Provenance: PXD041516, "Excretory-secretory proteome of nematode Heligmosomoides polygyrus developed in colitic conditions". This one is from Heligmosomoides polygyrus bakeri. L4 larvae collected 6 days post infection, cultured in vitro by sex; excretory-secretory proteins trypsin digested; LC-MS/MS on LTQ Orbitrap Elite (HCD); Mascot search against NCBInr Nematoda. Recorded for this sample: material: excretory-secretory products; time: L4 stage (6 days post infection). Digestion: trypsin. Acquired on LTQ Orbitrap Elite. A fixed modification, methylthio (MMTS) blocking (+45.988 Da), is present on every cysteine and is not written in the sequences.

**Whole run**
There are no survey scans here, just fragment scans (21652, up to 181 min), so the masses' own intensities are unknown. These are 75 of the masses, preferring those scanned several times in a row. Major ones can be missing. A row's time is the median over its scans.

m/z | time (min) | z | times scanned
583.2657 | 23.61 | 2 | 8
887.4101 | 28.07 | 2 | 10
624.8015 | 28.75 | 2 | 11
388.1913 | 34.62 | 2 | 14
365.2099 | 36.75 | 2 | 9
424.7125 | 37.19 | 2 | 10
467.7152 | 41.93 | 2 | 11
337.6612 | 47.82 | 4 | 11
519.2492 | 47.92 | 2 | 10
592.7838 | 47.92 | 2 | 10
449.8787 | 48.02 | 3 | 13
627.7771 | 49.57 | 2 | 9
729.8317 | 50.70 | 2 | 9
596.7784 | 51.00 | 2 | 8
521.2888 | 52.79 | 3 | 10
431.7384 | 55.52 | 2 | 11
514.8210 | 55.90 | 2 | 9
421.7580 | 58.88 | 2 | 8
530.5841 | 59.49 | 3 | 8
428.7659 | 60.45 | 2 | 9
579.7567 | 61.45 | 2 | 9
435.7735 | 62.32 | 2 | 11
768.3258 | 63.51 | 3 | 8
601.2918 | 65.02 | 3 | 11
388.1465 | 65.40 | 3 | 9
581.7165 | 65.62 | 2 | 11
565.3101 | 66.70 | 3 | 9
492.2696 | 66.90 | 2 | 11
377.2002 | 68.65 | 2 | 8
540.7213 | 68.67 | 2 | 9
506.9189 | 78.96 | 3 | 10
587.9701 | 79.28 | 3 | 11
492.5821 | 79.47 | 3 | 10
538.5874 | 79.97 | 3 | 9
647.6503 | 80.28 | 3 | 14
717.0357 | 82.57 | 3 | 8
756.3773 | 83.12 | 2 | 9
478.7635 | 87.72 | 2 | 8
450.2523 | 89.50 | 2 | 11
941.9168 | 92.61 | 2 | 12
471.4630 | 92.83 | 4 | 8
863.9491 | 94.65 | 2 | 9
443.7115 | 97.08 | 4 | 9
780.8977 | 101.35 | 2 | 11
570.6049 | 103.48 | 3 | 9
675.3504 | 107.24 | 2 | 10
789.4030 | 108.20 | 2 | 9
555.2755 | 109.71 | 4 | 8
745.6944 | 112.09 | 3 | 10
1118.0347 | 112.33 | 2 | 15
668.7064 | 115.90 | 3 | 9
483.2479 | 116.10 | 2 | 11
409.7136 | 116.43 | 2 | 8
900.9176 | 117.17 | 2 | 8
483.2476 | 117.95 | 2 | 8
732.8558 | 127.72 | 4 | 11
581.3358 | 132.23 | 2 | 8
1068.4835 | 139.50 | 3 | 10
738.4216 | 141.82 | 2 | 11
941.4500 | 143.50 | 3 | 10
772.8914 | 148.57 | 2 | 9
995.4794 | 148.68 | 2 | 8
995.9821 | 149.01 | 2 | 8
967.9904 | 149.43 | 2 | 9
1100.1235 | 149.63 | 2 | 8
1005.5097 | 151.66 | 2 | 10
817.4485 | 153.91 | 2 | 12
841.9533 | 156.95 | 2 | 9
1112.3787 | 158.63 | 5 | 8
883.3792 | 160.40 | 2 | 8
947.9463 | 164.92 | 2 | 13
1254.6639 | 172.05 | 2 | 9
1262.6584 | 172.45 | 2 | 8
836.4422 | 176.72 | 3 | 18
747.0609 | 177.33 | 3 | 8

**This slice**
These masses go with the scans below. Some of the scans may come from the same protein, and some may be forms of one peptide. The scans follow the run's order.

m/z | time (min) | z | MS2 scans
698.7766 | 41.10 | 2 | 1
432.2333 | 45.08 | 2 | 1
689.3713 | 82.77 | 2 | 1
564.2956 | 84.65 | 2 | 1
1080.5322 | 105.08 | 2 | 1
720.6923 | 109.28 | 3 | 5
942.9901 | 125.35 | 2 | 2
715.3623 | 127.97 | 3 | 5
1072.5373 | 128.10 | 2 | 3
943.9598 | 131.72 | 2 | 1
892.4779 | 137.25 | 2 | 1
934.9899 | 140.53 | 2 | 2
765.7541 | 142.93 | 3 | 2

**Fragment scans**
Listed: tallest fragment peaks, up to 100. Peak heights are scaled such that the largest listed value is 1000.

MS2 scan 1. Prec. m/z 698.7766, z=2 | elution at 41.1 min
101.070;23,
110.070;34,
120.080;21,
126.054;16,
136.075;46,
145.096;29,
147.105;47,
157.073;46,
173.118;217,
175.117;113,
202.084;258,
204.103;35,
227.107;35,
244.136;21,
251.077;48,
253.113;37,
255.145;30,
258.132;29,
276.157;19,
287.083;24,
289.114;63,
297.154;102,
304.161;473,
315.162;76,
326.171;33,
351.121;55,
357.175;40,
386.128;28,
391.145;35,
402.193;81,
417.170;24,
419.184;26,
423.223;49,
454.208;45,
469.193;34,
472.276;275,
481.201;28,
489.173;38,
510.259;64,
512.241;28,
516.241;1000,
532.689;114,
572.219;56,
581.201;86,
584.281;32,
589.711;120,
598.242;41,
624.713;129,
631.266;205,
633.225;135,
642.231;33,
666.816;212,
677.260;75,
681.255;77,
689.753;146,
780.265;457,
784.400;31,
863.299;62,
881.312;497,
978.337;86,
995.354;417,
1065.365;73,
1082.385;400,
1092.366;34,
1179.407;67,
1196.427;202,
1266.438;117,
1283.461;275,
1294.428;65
Possible sequences: {"ISNSNTCDPDER": "almost certain"}
Protein: SCP domain-containing protein (HPBE_LOCUS20700, A0A183GEE9)
Fragment annotation: 516.24 [b5], 881.31 [b8], 304.16 [y2], 780.27 [y6], 995.35 [y8], 1082.39 [y9], 1283.46 [y11], 631.27 [y5], 1196.43 [y10], 633.23 [y11-H2O²⁺], 589.71 [y10-H2O²⁺], 1266.44 [y11-NH3], 532.69 [y9-H2O²⁺], 175.12 [y1], 297.15 [b3-H2O], 978.34 [y8-NH3], 402.19 [b4], 315.16 [b3], 1065.37 [y9-NH3], 1179.41 [y10-NH3], 289.11 [int SNS], 863.30 [b8-H2O], 489.17 [y8-H2O²⁺], 642.23 [y11²⁺], 419.18 [y3], 417.17 [int NSNT]

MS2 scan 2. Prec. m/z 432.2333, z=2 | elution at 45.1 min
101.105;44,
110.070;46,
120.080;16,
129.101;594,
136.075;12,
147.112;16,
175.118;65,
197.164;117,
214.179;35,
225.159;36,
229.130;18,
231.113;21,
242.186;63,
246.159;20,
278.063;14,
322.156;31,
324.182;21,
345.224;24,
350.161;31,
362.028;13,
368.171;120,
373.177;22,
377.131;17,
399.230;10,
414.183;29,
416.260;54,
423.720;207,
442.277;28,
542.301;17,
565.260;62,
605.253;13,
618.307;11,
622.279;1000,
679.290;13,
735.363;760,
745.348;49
Possible sequences: {"KLGCAVAR": "almost certain"}
Protein: Venom allergen/ancylostoma secreted protein-like 1 isoform 3 (G4XWW5)
Fragment annotation: 622.28 [y6], 735.36 [y7], 423.72 [precursor-NH3²⁺], 175.12 [y1], 242.19 [b2], 565.26 [y5], 416.26 [y4], 225.16 [b2-NH3], 345.22 [y3], 246.16 [y2], 229.13 [y2-NH3], 377.13 [int GCAV], 278.06 [int GCA], 605.25 [y6-NH3], 618.31 [b6], 399.23 [y4-NH3]

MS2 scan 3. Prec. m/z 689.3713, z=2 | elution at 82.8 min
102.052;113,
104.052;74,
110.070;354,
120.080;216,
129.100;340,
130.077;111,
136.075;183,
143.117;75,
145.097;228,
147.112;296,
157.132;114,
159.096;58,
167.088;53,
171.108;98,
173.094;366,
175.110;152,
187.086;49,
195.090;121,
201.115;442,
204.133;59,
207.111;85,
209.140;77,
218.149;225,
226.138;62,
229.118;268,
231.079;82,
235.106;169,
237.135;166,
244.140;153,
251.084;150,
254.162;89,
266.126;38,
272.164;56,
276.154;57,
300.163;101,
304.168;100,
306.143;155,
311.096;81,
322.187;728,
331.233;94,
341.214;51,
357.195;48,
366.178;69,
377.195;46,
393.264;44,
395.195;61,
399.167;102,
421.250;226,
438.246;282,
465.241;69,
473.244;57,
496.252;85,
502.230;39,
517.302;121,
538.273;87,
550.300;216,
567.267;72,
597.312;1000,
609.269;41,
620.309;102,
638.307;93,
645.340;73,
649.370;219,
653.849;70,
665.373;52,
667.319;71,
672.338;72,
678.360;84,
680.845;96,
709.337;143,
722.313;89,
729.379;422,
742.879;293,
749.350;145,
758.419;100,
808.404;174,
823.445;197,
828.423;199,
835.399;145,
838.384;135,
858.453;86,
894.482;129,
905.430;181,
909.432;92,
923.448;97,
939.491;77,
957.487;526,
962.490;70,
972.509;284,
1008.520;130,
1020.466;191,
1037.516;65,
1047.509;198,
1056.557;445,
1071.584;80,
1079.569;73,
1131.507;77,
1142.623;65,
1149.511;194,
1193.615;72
Possible sequences: {"AIHVEVPDADIAK": "almost certain"}
Protein: Electron transfer flavoprotein subunit beta (HPBE_LOCUS16387, A0A3P8EAM4)
Fragment annotation: 597.31 [y11²⁺], 322.19 [b3], 957.49 [y9], 1056.56 [y10], 729.38 [y7], 110.07 [H immonium], 129.10 [y1-H2O], 147.11 [y1], 421.25 [b4], 218.15 [y2], 649.37 [b6], 550.30 [b5], 1047.51 [b10], 517.30 [y5], 157.13 [a2], 331.23 [y3], 645.34 [y12-NH3²⁺], 1193.62 [y11], 653.85 [y12²⁺], 366.18 [int HVE], 393.26 [a4]

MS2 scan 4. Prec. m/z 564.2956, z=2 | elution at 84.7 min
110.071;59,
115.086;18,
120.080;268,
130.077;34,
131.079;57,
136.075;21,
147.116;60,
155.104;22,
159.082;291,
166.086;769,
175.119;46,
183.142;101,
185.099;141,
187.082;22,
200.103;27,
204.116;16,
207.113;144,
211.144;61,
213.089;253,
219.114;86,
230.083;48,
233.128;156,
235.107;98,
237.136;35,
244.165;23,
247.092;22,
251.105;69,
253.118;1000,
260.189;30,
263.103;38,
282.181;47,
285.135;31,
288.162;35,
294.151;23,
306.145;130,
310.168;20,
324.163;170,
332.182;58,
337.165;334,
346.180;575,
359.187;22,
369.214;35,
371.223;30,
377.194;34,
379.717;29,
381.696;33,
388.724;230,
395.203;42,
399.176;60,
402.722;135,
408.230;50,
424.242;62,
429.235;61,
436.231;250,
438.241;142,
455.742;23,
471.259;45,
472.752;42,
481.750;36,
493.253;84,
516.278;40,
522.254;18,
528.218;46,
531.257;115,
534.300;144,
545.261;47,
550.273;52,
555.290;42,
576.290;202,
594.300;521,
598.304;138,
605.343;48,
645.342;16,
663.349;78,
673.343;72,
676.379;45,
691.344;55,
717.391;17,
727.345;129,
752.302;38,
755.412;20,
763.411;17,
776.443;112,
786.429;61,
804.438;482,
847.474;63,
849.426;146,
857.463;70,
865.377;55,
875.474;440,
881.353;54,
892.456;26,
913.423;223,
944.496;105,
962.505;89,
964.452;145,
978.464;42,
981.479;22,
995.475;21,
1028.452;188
Possible sequences: {"AQHVGTPIASF": "almost certain"}
Protein: Venom allergen/ancylostoma secreted protein-like 1 isoform 3 (G4XWW5)
Fragment annotation: 253.12 [y2], 166.09 [y1], 346.18 [b7²⁺], 594.30 [b6], 804.44 [b8], 875.47 [b9], 337.17 [b3], 120.08 [F immonium], 436.23 [b4], 576.29 [b6-H2O], 438.24 [b9²⁺], 402.72 [b8²⁺], 306.15 [y3-H2O], 776.44 [a8], 944.50 [b10-H2O], 235.11 [y2-H2O], 962.51 [b10], 493.25 [b5], 673.34 [b7-H2O], 857.46 [b9-H2O], 847.47 [a9], 429.24 [b9-H2O²⁺], 786.43 [b8-H2O], 211.14 [int PI], 110.07 [H immonium], 282.18 [int PIA], 395.20 [int HVGT], 472.75 [b10-H2O²⁺], 555.29 [precursor-H2O²⁺], 516.28 [y5-H2O], 369.21 [int GTPI], 237.14 [int HV], 200.10 [b2], 455.74 [y9-H2O²⁺]

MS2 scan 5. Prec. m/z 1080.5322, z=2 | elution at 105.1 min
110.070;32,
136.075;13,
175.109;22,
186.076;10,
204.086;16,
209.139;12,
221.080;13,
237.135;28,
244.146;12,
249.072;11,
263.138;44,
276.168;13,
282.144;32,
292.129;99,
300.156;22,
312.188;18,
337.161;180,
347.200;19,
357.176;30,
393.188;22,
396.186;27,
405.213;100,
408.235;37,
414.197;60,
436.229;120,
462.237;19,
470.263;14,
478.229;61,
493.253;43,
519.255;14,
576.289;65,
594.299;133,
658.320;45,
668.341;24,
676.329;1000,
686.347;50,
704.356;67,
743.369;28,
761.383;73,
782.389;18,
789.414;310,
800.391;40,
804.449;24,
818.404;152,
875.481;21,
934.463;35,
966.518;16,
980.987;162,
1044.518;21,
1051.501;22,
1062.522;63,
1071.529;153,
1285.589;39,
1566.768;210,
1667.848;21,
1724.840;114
Against scan 4, this peptide measures about 1032.47 Da heavier. Recurring here: that scan's b3, b4, b5, b6, b8 and b9. Shifted by that mass: scan 4's y2 to 1285.59 (y11 here).
Possible sequences: {"AQHVGTPIASFTQM(+15.99)AWAATR": "almost certain"}
Protein: Venom allergen/ancylostoma secreted protein-like 1 isoform 3 (G4XWW5)
Fragment annotation: 1566.77 [y14], 337.16 [b3], 980.99 [y18²⁺], 1071.53 [precursor-H2O²⁺], 594.30 [b6], 436.23 [b4], 1724.84 [y16], 576.29 [b6-H2O], 658.32 [y6-NH3], 493.25 [b5], 1285.59 [y11], 408.24 [a4], 110.07 [H immonium], 743.37 [b14²⁺], 804.45 [b8], 1051.50 [y9], 875.48 [b9], 1667.85 [y15], 347.20 [y3], 276.17 [y2]

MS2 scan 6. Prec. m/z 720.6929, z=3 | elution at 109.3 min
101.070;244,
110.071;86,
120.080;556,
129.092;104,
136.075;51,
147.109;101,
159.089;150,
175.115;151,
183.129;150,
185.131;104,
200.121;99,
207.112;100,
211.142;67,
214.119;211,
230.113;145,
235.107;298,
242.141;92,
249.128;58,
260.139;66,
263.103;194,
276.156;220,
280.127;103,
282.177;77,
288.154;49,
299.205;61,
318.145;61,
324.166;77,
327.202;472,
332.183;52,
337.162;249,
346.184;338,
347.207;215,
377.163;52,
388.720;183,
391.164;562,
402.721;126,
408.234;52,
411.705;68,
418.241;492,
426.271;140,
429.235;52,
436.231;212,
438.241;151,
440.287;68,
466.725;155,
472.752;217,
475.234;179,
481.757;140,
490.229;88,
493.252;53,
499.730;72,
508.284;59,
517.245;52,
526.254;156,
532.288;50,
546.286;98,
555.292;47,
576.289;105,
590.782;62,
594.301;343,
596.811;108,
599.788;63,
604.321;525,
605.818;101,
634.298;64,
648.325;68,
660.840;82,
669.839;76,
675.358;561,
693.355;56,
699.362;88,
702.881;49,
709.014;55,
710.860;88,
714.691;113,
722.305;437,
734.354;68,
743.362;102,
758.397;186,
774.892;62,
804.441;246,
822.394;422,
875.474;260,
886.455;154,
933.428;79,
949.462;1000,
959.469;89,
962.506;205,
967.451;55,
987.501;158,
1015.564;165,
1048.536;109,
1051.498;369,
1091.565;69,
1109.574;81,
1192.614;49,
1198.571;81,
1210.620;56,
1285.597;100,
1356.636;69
The same neutral mass as scan 5, in a different charge state, but 4 min later. The peaks in common include scan 5's b5, b6, b8, b9, b14²⁺, y3, y9 and y11.
Possible sequences: {"AQHVGTPIASFTQM(+15.99)AWAATR": "almost certain"}
Protein: Venom allergen/ancylostoma secreted protein-like 1 isoform 3 (G4XWW5)
Fragment annotation: 675.36 [y6], 120.08 [F immonium], 604.32 [y5], 418.24 [y4], 822.39 [y7], 1051.50 [y9], 594.30 [b6], 346.18 [b7²⁺], 235.11 [int SF], 875.47 [b9], 337.16 [b3], 804.44 [b8], 101.07 [Q immonium], 472.75 [b10-H2O²⁺], 347.21 [y3], 436.23 [b4], 962.51 [b10], 758.40 [y7-CH4SO], 987.50 [y9-CH4SO], 526.25 [y9²⁺], 466.73 [y8-H2O²⁺], 886.46 [y8-CH4SO], 438.24 [b9²⁺], 230.11 [int TQ], 481.76 [b10²⁺], 402.72 [b8²⁺], 714.69 [precursor-H2O³⁺], 596.81 [b12-H2O²⁺], 576.29 [b6-H2O], 185.13 [int IA], 743.36 [b14²⁺], 605.82 [b12²⁺], 1285.60 [y11], 207.11 [int SF-CO], 546.29 [b11-H2O²⁺], 699.36 [precursor-CH4SO³⁺], 110.07 [H immonium], 660.84 [b13-H2O²⁺], 1109.57 [b11], 1198.57 [y10], 933.43 [y8-NH3], 669.84 [b13²⁺], 1091.57 [b11-H2O], 1356.64 [y12], 734.35 [b14-H2O²⁺], 411.71 [y7²⁺], 634.30 [y11-H2O²⁺], 599.79 [y10²⁺], 774.89 [y14-H2O²⁺], 590.78 [y10-H2O²⁺], 1210.62 [b12], 493.25 [b5], 517.25 [y9-H2O²⁺], 408.23 [a4], 429.24 [b9-H2O²⁺], 1192.61 [b12-H2O], 555.29 [b11²⁺]

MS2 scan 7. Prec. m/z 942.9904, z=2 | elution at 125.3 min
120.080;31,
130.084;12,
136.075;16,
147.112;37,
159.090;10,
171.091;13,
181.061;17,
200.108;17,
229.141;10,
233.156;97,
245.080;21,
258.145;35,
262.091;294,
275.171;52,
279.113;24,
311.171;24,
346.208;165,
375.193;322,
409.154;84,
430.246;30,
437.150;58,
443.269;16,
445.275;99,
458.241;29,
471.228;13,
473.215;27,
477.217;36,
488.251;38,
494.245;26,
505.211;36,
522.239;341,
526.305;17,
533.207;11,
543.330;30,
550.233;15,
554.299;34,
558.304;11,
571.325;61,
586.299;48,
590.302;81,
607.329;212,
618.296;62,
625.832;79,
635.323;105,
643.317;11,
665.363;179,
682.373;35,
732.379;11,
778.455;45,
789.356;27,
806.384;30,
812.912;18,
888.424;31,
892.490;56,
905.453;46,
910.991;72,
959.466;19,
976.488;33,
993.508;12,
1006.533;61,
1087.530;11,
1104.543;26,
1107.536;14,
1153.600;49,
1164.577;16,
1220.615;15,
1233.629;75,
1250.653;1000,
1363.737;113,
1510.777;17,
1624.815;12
Possible sequences: {"LFNM(+15.99)LPFNNIGYVAQK": "almost certain"}
Protein: SCP domain-containing protein (HPBE_LOCUS20700, A0A183GEE9)
Fragment annotation: 1250.65 [y11], 522.24 [b4], 607.33 [a5], 665.36 [y6], 346.21 [y3], 1363.74 [y12], 635.32 [b5], 445.28 [y4], 409.15 [int FNM(+15.99)], 625.83 [y11²⁺], 1233.63 [y11-NH3], 910.99 [precursor-CH4SO²⁺], 618.30 [b5-NH3], 571.33 [b5-CH4SO], 1006.53 [y9], 892.49 [y8], 275.17 [y2], 1153.60 [y10], 586.30 [int PFNNI], 147.11 [y1], 505.21 [b4-NH3], 258.15 [y2-NH3], 682.37 [y12²⁺], 120.08 [F immonium], 458.24 [b4-CH4SO], 473.22 [int PFNN], 494.25 [a4], 812.91 [y14²⁺], 1510.78 [y13], 136.08 [Y immonium], 1220.62 [b10], 1107.54 [b9], 1624.82 [y14], 643.32 [int PFNNIG], 732.38 [b6]

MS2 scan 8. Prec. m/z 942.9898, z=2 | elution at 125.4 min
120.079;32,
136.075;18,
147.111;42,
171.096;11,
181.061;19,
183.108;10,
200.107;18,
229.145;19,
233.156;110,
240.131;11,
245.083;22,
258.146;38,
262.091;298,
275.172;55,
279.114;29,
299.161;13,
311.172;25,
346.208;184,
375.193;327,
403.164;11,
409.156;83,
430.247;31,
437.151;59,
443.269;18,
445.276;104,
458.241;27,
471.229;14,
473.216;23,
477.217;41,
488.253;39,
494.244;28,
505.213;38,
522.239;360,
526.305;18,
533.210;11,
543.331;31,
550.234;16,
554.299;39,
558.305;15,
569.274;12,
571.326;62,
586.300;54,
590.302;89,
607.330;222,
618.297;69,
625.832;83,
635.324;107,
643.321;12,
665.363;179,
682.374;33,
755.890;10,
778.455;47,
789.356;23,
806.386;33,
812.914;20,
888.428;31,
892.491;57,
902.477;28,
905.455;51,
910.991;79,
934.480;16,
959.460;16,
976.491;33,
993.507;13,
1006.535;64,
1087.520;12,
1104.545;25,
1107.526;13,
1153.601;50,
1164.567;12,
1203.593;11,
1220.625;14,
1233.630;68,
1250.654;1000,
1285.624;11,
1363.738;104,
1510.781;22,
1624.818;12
Same precursor as scan 7 and at about the same time. Recurring here: scan 7's y10, y11, y11²⁺, y12, y12²⁺, y13, y14 and y14²⁺.
Possible sequences: {"LFNM(+15.99)LPFNNIGYVAQK": "almost certain"}
Protein: SCP domain-containing protein (HPBE_LOCUS20700, A0A183GEE9)
Fragment annotation: 1250.65 [y11], 522.24 [b4], 607.33 [a5], 346.21 [y3], 665.36 [y6], 635.32 [b5], 445.28 [y4], 1363.74 [y12], 625.83 [y11²⁺], 409.16 [int FNM(+15.99)], 910.99 [precursor-CH4SO²⁺], 618.30 [b5-NH3], 1233.63 [y11-NH3], 1006.54 [y9], 571.33 [b5-CH4SO], 892.49 [y8], 275.17 [y2], 586.30 [int PFNNI], 1153.60 [y10], 778.46 [y7], 147.11 [y1], 258.15 [y2-NH3], 505.21 [b4-NH3], 682.37 [y12²⁺], 120.08 [F immonium], 494.24 [a4], 458.24 [b4-CH4SO], 473.22 [int PFNN], 1510.78 [y13], 812.91 [y14²⁺], 136.08 [Y immonium], 934.48 [precursor-NH3²⁺], 1220.63 [b10], 1107.53 [b9], 1624.82 [y14], 643.32 [int PFNNIG], 1203.59 [b10-NH3], 755.89 [y13²⁺]

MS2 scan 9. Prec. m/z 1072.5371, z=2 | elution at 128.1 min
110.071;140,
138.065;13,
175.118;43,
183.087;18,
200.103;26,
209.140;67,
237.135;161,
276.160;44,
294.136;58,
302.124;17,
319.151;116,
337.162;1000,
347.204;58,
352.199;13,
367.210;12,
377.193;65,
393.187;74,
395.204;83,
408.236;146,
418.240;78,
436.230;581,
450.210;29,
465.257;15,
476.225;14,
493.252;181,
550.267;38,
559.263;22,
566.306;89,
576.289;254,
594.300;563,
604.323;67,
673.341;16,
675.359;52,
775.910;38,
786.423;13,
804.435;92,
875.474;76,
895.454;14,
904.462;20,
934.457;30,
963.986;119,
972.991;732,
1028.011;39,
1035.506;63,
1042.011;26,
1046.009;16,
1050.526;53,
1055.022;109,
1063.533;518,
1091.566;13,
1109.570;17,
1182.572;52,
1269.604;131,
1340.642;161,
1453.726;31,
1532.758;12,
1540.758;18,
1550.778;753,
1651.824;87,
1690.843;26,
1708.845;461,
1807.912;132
Against scan 5, this peptide measures about 15.99 Da lighter. The peaks in common include scan 5's b3, b4, b5, b6, b8, b9 and y3. Moved by the same mass: scan 5's y9 to 1035.51, y11 to 1269.60, y14 to 1550.78, y15 to 1651.82, y16 to 1708.85.
Possible sequences: {"AQHVGTPIASFTQMAWAATR": "almost certain"}
Protein: Venom allergen/ancylostoma secreted protein-like 1 isoform 3 (G4XWW5)
Fragment annotation: 337.16 [b3], 1550.78 [y14], 972.99 [y18²⁺], 436.23 [b4], 594.30 [b6], 1063.53 [precursor-H2O²⁺], 1708.85 [y16], 576.29 [b6-H2O], 493.25 [b5], 1340.64 [y12], 237.14 [int HV], 408.24 [a4], 110.07 [H immonium], 1807.91 [y17], 1269.60 [y11], 963.99 [y18-H2O²⁺], 319.15 [b3-H2O], 804.44 [b8], 566.31 [a6], 1651.82 [y15], 395.20 [int HVGT], 418.24 [y4], 875.47 [b9], 209.14 [int HV-CO], 604.32 [y5], 1035.51 [y9], 347.20 [y3], 1182.57 [y10], 675.36 [y6], 175.12 [y1], 1028.01 [y19-H2O²⁺], 1453.73 [y13], 934.46 [y8], 200.10 [b2], 1690.84 [y16-H2O], 904.46 [y17²⁺], 1540.76 [b15], 1109.57 [b11], 673.34 [b7-H2O], 465.26 [a5], 476.23 [b5-NH3], 895.45 [y17-H2O²⁺], 786.42 [b8-H2O], 1091.57 [b11-H2O], 1532.76 [y14-H2O]

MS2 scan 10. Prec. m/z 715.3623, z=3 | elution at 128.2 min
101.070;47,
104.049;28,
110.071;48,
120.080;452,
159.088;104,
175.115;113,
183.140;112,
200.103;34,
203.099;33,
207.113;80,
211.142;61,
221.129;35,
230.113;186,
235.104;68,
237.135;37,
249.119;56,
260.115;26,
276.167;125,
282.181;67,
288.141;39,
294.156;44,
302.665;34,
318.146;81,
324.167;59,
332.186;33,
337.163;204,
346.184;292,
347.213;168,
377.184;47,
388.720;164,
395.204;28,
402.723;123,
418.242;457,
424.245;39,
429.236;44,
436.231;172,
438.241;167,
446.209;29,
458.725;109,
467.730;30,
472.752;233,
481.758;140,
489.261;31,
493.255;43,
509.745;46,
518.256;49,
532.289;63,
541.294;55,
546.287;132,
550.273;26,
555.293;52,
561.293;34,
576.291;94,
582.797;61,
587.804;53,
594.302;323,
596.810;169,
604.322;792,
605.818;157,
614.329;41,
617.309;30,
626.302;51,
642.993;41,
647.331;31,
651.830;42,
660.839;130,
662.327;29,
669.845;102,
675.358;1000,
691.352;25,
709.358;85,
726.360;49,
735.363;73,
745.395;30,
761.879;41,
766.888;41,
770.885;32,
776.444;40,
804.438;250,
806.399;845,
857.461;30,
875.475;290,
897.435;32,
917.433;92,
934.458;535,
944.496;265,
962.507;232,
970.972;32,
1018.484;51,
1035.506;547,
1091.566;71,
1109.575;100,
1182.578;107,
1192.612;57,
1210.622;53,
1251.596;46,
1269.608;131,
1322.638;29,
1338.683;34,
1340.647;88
Same neutral mass as scan 9, at another charge and at about the same time. The peaks in common include that scan's y4, y5, y6, y8, y9, y10, y11 and y12.
Possible sequences: {"AQHVGTPIASFTQMAWAATR": "almost certain"}
Protein: Venom allergen/ancylostoma secreted protein-like 1 isoform 3 (G4XWW5)
Fragment annotation: 675.36 [y6], 806.40 [y7], 604.32 [y5], 1035.51 [y9], 934.46 [y8], 418.24 [y4], 120.08 [F immonium], 594.30 [b6], 346.18 [b7²⁺], 875.48 [b9], 944.50 [b10-H2O], 804.44 [b8], 472.75 [b10-H2O²⁺], 962.51 [b10], 337.16 [b3], 230.11 [int TQ], 436.23 [b4], 596.81 [b12-H2O²⁺], 438.24 [b9²⁺], 605.82 [b12²⁺], 481.76 [b10²⁺], 546.29 [b11-H2O²⁺], 1269.61 [y11], 660.84 [b13-H2O²⁺], 276.17 [y2], 402.72 [b8²⁺], 458.73 [y8-H2O²⁺], 1182.58 [y10], 669.85 [b13²⁺], 1109.58 [b11], 576.29 [b6-H2O], 917.43 [y8-NH3], 1340.65 [y12], 709.36 [precursor-H2O³⁺], 735.36 [b14²⁺], 1091.57 [b11-H2O], 282.18 [int PIA], 1192.61 [b12-H2O], 1210.62 [b12], 555.29 [b11²⁺], 626.30 [y11-H2O²⁺], 1018.48 [y9-NH3], 518.26 [y9²⁺], 726.36 [b14-H2O²⁺], 110.07 [H immonium], 377.18 [int FTQ], 101.07 [Q immonium], 1251.60 [y11-H2O], 509.75 [y9-NH3²⁺], 429.24 [b9-H2O²⁺], 294.16 [int HVG], 493.26 [b5], 766.89 [y14-H2O²⁺], 761.88 [b15-H2O²⁺], 776.44 [a8], 237.14 [int HV], 200.10 [b2], 1338.68 [b13], 302.67 [y5²⁺], 770.89 [b15²⁺], 467.73 [y8²⁺], 857.46 [b9-H2O], 1322.64 [y12-H2O], 395.20 [int HVGT], 691.35 [b7]

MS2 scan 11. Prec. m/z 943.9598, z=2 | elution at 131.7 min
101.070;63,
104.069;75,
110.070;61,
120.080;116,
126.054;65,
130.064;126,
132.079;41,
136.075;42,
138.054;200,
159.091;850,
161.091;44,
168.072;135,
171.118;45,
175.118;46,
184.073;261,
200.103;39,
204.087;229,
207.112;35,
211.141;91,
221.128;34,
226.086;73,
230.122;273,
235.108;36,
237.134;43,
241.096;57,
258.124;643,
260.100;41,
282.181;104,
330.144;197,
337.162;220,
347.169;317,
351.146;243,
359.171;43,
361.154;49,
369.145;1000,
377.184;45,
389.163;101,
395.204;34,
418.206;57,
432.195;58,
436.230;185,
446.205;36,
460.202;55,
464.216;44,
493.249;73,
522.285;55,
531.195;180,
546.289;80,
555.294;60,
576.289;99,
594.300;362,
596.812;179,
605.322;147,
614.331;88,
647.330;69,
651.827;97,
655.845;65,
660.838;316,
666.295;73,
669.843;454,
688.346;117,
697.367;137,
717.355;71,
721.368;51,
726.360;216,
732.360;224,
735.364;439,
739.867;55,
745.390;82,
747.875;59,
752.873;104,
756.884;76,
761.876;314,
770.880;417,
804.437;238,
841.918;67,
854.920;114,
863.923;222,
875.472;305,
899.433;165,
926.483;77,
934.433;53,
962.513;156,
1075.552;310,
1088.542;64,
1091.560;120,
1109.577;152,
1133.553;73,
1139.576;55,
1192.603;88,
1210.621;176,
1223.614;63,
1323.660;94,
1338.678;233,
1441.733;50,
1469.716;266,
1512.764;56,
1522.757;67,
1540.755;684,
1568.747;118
Against scan 9, the neutral mass is about 257.15 Da lighter. The peaks in common include scan 9's b3, b4, b5, b6, b8, b9, b11 and b15. Shifted by that mass: that scan's y4 to 161.09 (y2 here), y5 to 347.17 (y3 here), y6 to 418.21 (y4 here).
Possible sequences: {"AQHVGTPIASFTQMAWAA": "almost certain"}
Protein: Venom allergen/ancylostoma secreted protein-like 1 isoform 3 (G4XWW5)
Fragment annotation: 159.09 [W immonium], 1540.76 [b15], 258.12 [int AW], 669.84 [b13²⁺], 735.36 [b14²⁺], 770.88 [b15²⁺], 594.30 [b6], 347.17 [y3], 660.84 [b13-H2O²⁺], 761.88 [b15-H2O²⁺], 875.47 [b9], 1469.72 [b14], 804.44 [b8], 1338.68 [b13], 863.92 [b16²⁺], 337.16 [b3], 726.36 [b14-H2O²⁺], 436.23 [b4], 596.81 [b12-H2O²⁺], 1210.62 [b12], 899.43 [b17²⁺], 962.51 [b10], 1109.58 [b11], 1091.56 [b11-H2O], 120.08 [F immonium], 854.92 [b16-H2O²⁺], 282.18 [int PIA], 389.16 [int MAW], 576.29 [b6-H2O], 1192.60 [b12-H2O], 546.29 [b11-H2O²⁺], 493.25 [b5], 1522.76 [b15-H2O], 101.07 [Q immonium], 110.07 [H immonium], 555.29 [b11²⁺], 418.21 [y4], 1512.76 [a15], 460.20 [int MAWA], 1441.73 [a14], 361.15 [int TQM], 377.18 [int FTQ], 464.22 [int SFTQ], 161.09 [y2], 237.13 [int HV], 359.17 [int FTQ-H2O], 200.10 [b2], 235.11 [int SF], 207.11 [int SF-CO], 395.20 [int HVGT]

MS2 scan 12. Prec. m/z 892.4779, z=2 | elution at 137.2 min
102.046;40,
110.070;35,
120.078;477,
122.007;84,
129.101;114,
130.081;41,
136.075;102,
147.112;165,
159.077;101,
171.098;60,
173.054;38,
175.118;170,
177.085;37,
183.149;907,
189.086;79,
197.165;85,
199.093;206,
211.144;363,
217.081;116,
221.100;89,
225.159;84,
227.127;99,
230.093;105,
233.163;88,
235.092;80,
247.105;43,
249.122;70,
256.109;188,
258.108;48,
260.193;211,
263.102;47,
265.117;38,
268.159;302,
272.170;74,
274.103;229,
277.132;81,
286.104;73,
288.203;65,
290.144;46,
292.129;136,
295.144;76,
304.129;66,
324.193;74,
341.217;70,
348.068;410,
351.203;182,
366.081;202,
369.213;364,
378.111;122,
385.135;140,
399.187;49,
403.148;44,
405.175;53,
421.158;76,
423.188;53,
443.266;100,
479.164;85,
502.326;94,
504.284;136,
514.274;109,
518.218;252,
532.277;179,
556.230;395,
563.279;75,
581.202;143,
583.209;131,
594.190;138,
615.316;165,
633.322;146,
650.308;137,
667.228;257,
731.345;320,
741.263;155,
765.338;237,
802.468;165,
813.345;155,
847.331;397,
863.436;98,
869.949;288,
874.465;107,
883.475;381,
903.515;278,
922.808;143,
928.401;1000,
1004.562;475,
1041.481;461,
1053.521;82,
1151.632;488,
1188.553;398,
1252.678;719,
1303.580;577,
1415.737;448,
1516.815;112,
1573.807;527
Possible sequences: {"PIGTYTFTTATQEIIK": "almost certain"}
Protein: Venom allergen/ancylostoma secreted protein-like 1 isoform 3 (G4XWW5)
Fragment annotation: 183.15 [a2], 1252.68 [y11], 1573.81 [y14], 1151.63 [y10], 1004.56 [y9], 1415.74 [y12], 883.48 [precursor-H2O²⁺], 369.21 [b4], 211.14 [b2], 903.52 [y8], 260.19 [y2], 351.20 [b4-H2O], 532.28 [b5], 615.32 [b6-H2O], 147.11 [y1], 802.47 [y7], 633.32 [b6], 504.28 [a5], 129.10 [y1-H2O], 136.08 [Y immonium], 159.08 [int GT], 863.44 [b8-H2O], 502.33 [y4], 1053.52 [b10], 249.12 [int TF], 341.22 [a4], 423.19 [int GTYT], 258.11 [int QE], 247.11 [int TY-H2O], 265.12 [int TY]

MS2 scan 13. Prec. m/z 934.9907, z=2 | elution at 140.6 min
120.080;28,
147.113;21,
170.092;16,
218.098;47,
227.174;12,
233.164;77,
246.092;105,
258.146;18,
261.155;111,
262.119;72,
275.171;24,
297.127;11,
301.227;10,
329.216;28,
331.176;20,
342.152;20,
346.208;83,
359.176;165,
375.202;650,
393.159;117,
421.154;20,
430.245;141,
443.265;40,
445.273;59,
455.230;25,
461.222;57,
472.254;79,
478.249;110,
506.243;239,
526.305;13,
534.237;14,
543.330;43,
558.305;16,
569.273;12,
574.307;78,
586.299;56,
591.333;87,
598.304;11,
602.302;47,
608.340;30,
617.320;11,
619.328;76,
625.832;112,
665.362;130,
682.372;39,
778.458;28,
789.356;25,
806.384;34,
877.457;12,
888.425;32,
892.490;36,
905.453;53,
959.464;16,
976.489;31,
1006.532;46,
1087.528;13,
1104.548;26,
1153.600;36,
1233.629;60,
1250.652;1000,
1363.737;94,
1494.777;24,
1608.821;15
Compared with scan 8, this peptide measures about 16.00 Da lighter. The peaks in common include that scan's y6, y8, y9, y10, y11, y11²⁺, y12 and y12²⁺. Shifted by that mass: scan 8's b4 to 506.24, b5 to 619.33, y13 to 1494.78, y14 to 1608.82.
Possible sequences: {"LFNMLPFNNIGYVAQK": "almost certain"}
Protein: SCP domain-containing protein (HPBE_LOCUS20700, A0A183GEE9)
Fragment annotation: 1250.65 [y11], 375.20 [b3], 506.24 [b4], 359.18 [int NML], 665.36 [y6], 393.16 [int FNM], 625.83 [y11²⁺], 478.25 [a4], 246.09 [int NM], 1363.74 [y12], 591.33 [a5], 346.21 [y3], 472.25 [int LPFN], 233.16 [a2], 619.33 [b5], 262.12 [int FN], 1233.63 [y11-NH3], 445.27 [y4], 586.30 [int PFNNI], 602.30 [b5-NH3], 218.10 [int NM-CO], 1006.53 [y9], 682.37 [y12²⁺], 892.49 [y8], 1153.60 [y10], 608.34 [y5], 120.08 [F immonium], 275.17 [y2], 1494.78 [y13], 147.11 [y1], 258.15 [y2-NH3], 1608.82 [y14], 617.32 [y11-NH3²⁺]

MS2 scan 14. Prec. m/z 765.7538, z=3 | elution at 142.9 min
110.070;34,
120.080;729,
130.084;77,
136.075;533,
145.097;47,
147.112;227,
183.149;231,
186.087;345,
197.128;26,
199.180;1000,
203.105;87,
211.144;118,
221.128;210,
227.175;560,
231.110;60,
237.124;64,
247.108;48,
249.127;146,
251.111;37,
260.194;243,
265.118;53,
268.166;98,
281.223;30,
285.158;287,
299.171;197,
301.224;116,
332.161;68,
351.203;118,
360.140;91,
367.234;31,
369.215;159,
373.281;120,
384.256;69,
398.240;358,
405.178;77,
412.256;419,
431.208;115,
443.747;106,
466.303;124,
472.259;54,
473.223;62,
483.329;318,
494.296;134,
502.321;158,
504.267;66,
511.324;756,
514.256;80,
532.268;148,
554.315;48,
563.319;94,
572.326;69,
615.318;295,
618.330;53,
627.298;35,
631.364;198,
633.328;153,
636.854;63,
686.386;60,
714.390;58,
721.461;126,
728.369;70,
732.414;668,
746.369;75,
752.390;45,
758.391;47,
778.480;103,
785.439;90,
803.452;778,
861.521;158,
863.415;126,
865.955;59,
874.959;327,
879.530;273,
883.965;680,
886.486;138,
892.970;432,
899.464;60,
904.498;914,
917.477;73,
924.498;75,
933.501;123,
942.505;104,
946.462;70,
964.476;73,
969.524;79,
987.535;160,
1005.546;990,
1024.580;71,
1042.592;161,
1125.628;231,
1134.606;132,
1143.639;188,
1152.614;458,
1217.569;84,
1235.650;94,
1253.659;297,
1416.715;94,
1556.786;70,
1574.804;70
Compared with scan 12, the neutral mass is about 511.30 Da heavier. The peaks in common include that scan's y1, y2 and y4.
Possible sequences: {"LIGQVPIGTYTFTTATQ(+0.98)EIIK": "almost certain"}
Protein: Venom allergen/ancylostoma secreted protein-like 1 isoform 3 (G4XWW5)
Fragment annotation: 199.18 [a2], 1005.55 [y9], 904.50 [y8], 803.45 [y7], 511.32 [b5], 120.08 [F immonium], 883.97 [y16-H2O²⁺], 732.41 [y6], 227.18 [b2], 136.08 [Y immonium], 1152.61 [y10], 892.97 [y16²⁺], 412.26 [b4], 398.24 [int IGQV], 186.09 [int GQ], 483.33 [a5], 1253.66 [y11], 285.16 [int GQV], 879.53 [b9], 260.19 [y2], 1125.63 [b11-H2O], 183.15 [int PI-CO], 147.11 [y1], 631.36 [y5], 299.17 [int IGQ], 1143.64 [b11], 1042.59 [b10], 987.54 [y9-H2O], 369.22 [int PIGT], 502.32 [y4], 861.52 [b9-H2O], 633.33 [int PIGTYT], 886.49 [y8-H2O], 494.30 [b5-NH3], 1134.61 [y10-H2O], 721.46 [b7], 933.50 [y17-H2O²⁺], 373.28 [y3], 211.14 [int PI], 443.75 [y8-H2O²⁺], 942.51 [y17²⁺], 778.48 [b8], 268.17 [int PIG], 1235.65 [y11-H2O], 1416.72 [y12], 360.14 [int TQ(+0.98)E], 785.44 [y7-H2O], 130.08 [y1-NH3], 1024.58 [b10-H2O], 1556.79 [y14-H2O], 1574.80 [y14], 237.12 [int TY-CO], 473.22 [int TQ(+0.98)EI], 618.33 [y11-H2O²⁺], 265.12 [int TY], 247.11 [int TY-H2O], 367.23 [int VPIG], 197.13 [int VP]

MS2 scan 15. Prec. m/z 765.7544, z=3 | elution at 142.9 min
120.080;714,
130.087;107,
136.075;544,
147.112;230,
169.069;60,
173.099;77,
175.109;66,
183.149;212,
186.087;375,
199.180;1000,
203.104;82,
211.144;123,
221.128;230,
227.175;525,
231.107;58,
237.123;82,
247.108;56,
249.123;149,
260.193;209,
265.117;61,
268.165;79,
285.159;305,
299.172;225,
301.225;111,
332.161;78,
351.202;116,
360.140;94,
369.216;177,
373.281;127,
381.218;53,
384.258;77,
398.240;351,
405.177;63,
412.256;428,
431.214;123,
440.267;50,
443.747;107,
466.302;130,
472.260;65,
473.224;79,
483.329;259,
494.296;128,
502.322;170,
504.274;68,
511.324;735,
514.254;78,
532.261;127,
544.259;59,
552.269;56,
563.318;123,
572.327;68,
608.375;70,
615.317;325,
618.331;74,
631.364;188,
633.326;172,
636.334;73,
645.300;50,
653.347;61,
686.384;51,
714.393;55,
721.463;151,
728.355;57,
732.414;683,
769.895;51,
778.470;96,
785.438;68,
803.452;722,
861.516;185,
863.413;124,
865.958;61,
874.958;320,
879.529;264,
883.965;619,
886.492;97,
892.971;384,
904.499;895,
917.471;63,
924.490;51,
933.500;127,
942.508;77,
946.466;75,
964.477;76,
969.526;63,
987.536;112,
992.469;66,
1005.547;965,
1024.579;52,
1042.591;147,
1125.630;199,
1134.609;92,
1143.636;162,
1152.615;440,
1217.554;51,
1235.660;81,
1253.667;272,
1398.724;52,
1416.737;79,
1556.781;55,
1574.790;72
The same precursor as scan 14 and at about the same time. The peaks in common include that scan's y8, y9, y10, y11, y12, y14, y16²⁺ and y17²⁺.
Possible sequences: {"LIGQVPIGTYTFTTATQ(+0.98)EIIK": "almost certain"}
Protein: Venom allergen/ancylostoma secreted protein-like 1 isoform 3 (G4XWW5)
Fragment annotation: 199.18 [a2], 1005.55 [y9], 904.50 [y8], 511.32 [b5], 803.45 [y7], 120.08 [F immonium], 732.41 [y6], 883.97 [y16-H2O²⁺], 136.08 [Y immonium], 227.18 [b2], 1152.62 [y10], 412.26 [b4], 892.97 [y16²⁺], 186.09 [int GQ], 398.24 [int IGQV], 1253.67 [y11], 879.53 [b9], 483.33 [a5], 147.11 [y1], 221.13 [int TF-CO], 299.17 [int IGQ], 183.15 [int PI-CO], 260.19 [y2], 1125.63 [b11-H2O], 631.36 [y5], 861.52 [b9-H2O], 369.22 [int PIGT], 633.33 [int PIGTYT], 502.32 [y4], 1143.64 [b11], 721.46 [b7], 249.12 [int TF], 1042.59 [b10], 494.30 [b5-NH3], 933.50 [y17-H2O²⁺], 373.28 [y3], 211.14 [int PI], 987.54 [y9-H2O], 130.09 [y1-NH3], 443.75 [y8-H2O²⁺], 886.49 [y8-H2O], 778.47 [b8], 360.14 [int TQ(+0.98)E], 1134.61 [y10-H2O], 237.12 [int TY-CO], 203.10 [int TT], 1235.66 [y11-H2O], 268.17 [int PIG], 473.22 [int TQ(+0.98)EI], 1416.74 [y12], 942.51 [y17²⁺], 384.26 [a4], 618.33 [y11-H2O²⁺], 1574.79 [y14], 608.38 [b6], 785.44 [y7-H2O], 175.11 [int TT-CO], 265.12 [int TY], 247.11 [int TY-H2O], 714.39 [y6-H2O], 1556.78 [y14-H2O], 1398.72 [y12-H2O], 1024.58 [b10-H2O]

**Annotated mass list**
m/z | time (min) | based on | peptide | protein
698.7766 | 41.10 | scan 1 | ISNSNTCDPDER | SCP domain-containing protein (A0A183GEE9)
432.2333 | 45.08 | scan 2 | KLGCAVAR | Venom allergen/ancylostoma secreted protein-like 1 isoform 3 (G4XWW5)
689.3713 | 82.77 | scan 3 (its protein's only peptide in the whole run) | AIHVEVPDADIAK | Electron transfer flavoprotein subunit beta (A0A3P8EAM4) (rests on one peptide)
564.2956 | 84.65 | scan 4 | AQHVGTPIASF | Venom allergen/ancylostoma secreted protein-like 1 isoform 3 (G4XWW5)
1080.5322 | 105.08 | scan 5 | AQHVGTPIASFTQM(+15.99)AWAATR | Venom allergen/ancylostoma secreted protein-like 1 isoform 3 (G4XWW5)
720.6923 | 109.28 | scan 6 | AQHVGTPIASFTQM(+15.99)AWAATR | Venom allergen/ancylostoma secreted protein-like 1 isoform 3 (G4XWW5)
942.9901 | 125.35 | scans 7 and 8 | LFNM(+15.99)LPFNNIGYVAQK | SCP domain-containing protein (A0A183GEE9)
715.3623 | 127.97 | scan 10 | AQHVGTPIASFTQMAWAATR | Venom allergen/ancylostoma secreted protein-like 1 isoform 3 (G4XWW5)
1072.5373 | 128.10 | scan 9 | AQHVGTPIASFTQMAWAATR | Venom allergen/ancylostoma secreted protein-like 1 isoform 3 (G4XWW5)
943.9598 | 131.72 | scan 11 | AQHVGTPIASFTQMAWAA | Venom allergen/ancylostoma secreted protein-like 1 isoform 3 (G4XWW5)
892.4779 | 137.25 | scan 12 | PIGTYTFTTATQEIIK | Venom allergen/ancylostoma secreted protein-like 1 isoform 3 (G4XWW5)
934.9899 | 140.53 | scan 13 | LFNMLPFNNIGYVAQK | SCP domain-containing protein (A0A183GEE9)
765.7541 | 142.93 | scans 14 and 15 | LIGQVPIGTYTFTTATQ(+0.98)EIIK | Venom allergen/ancylostoma secreted protein-like 1 isoform 3 (G4XWW5)

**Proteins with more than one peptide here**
- Scans 1, 7, 8 and 13: 2 peptides of SCP domain-containing protein (HPBE_LOCUS20700, A0A183GEE9). These scans cover residues 92-107 and 142-153 of its 171 residues.
- Scans 2, 4, 5, 6, 9, 10, 11, 12, 14 and 15: 6 peptides of Venom allergen/ancylostoma secreted protein-like 1 isoform 3 (G4XWW5). These scans cover residues 344-364 and 384-411 of its 459 residues.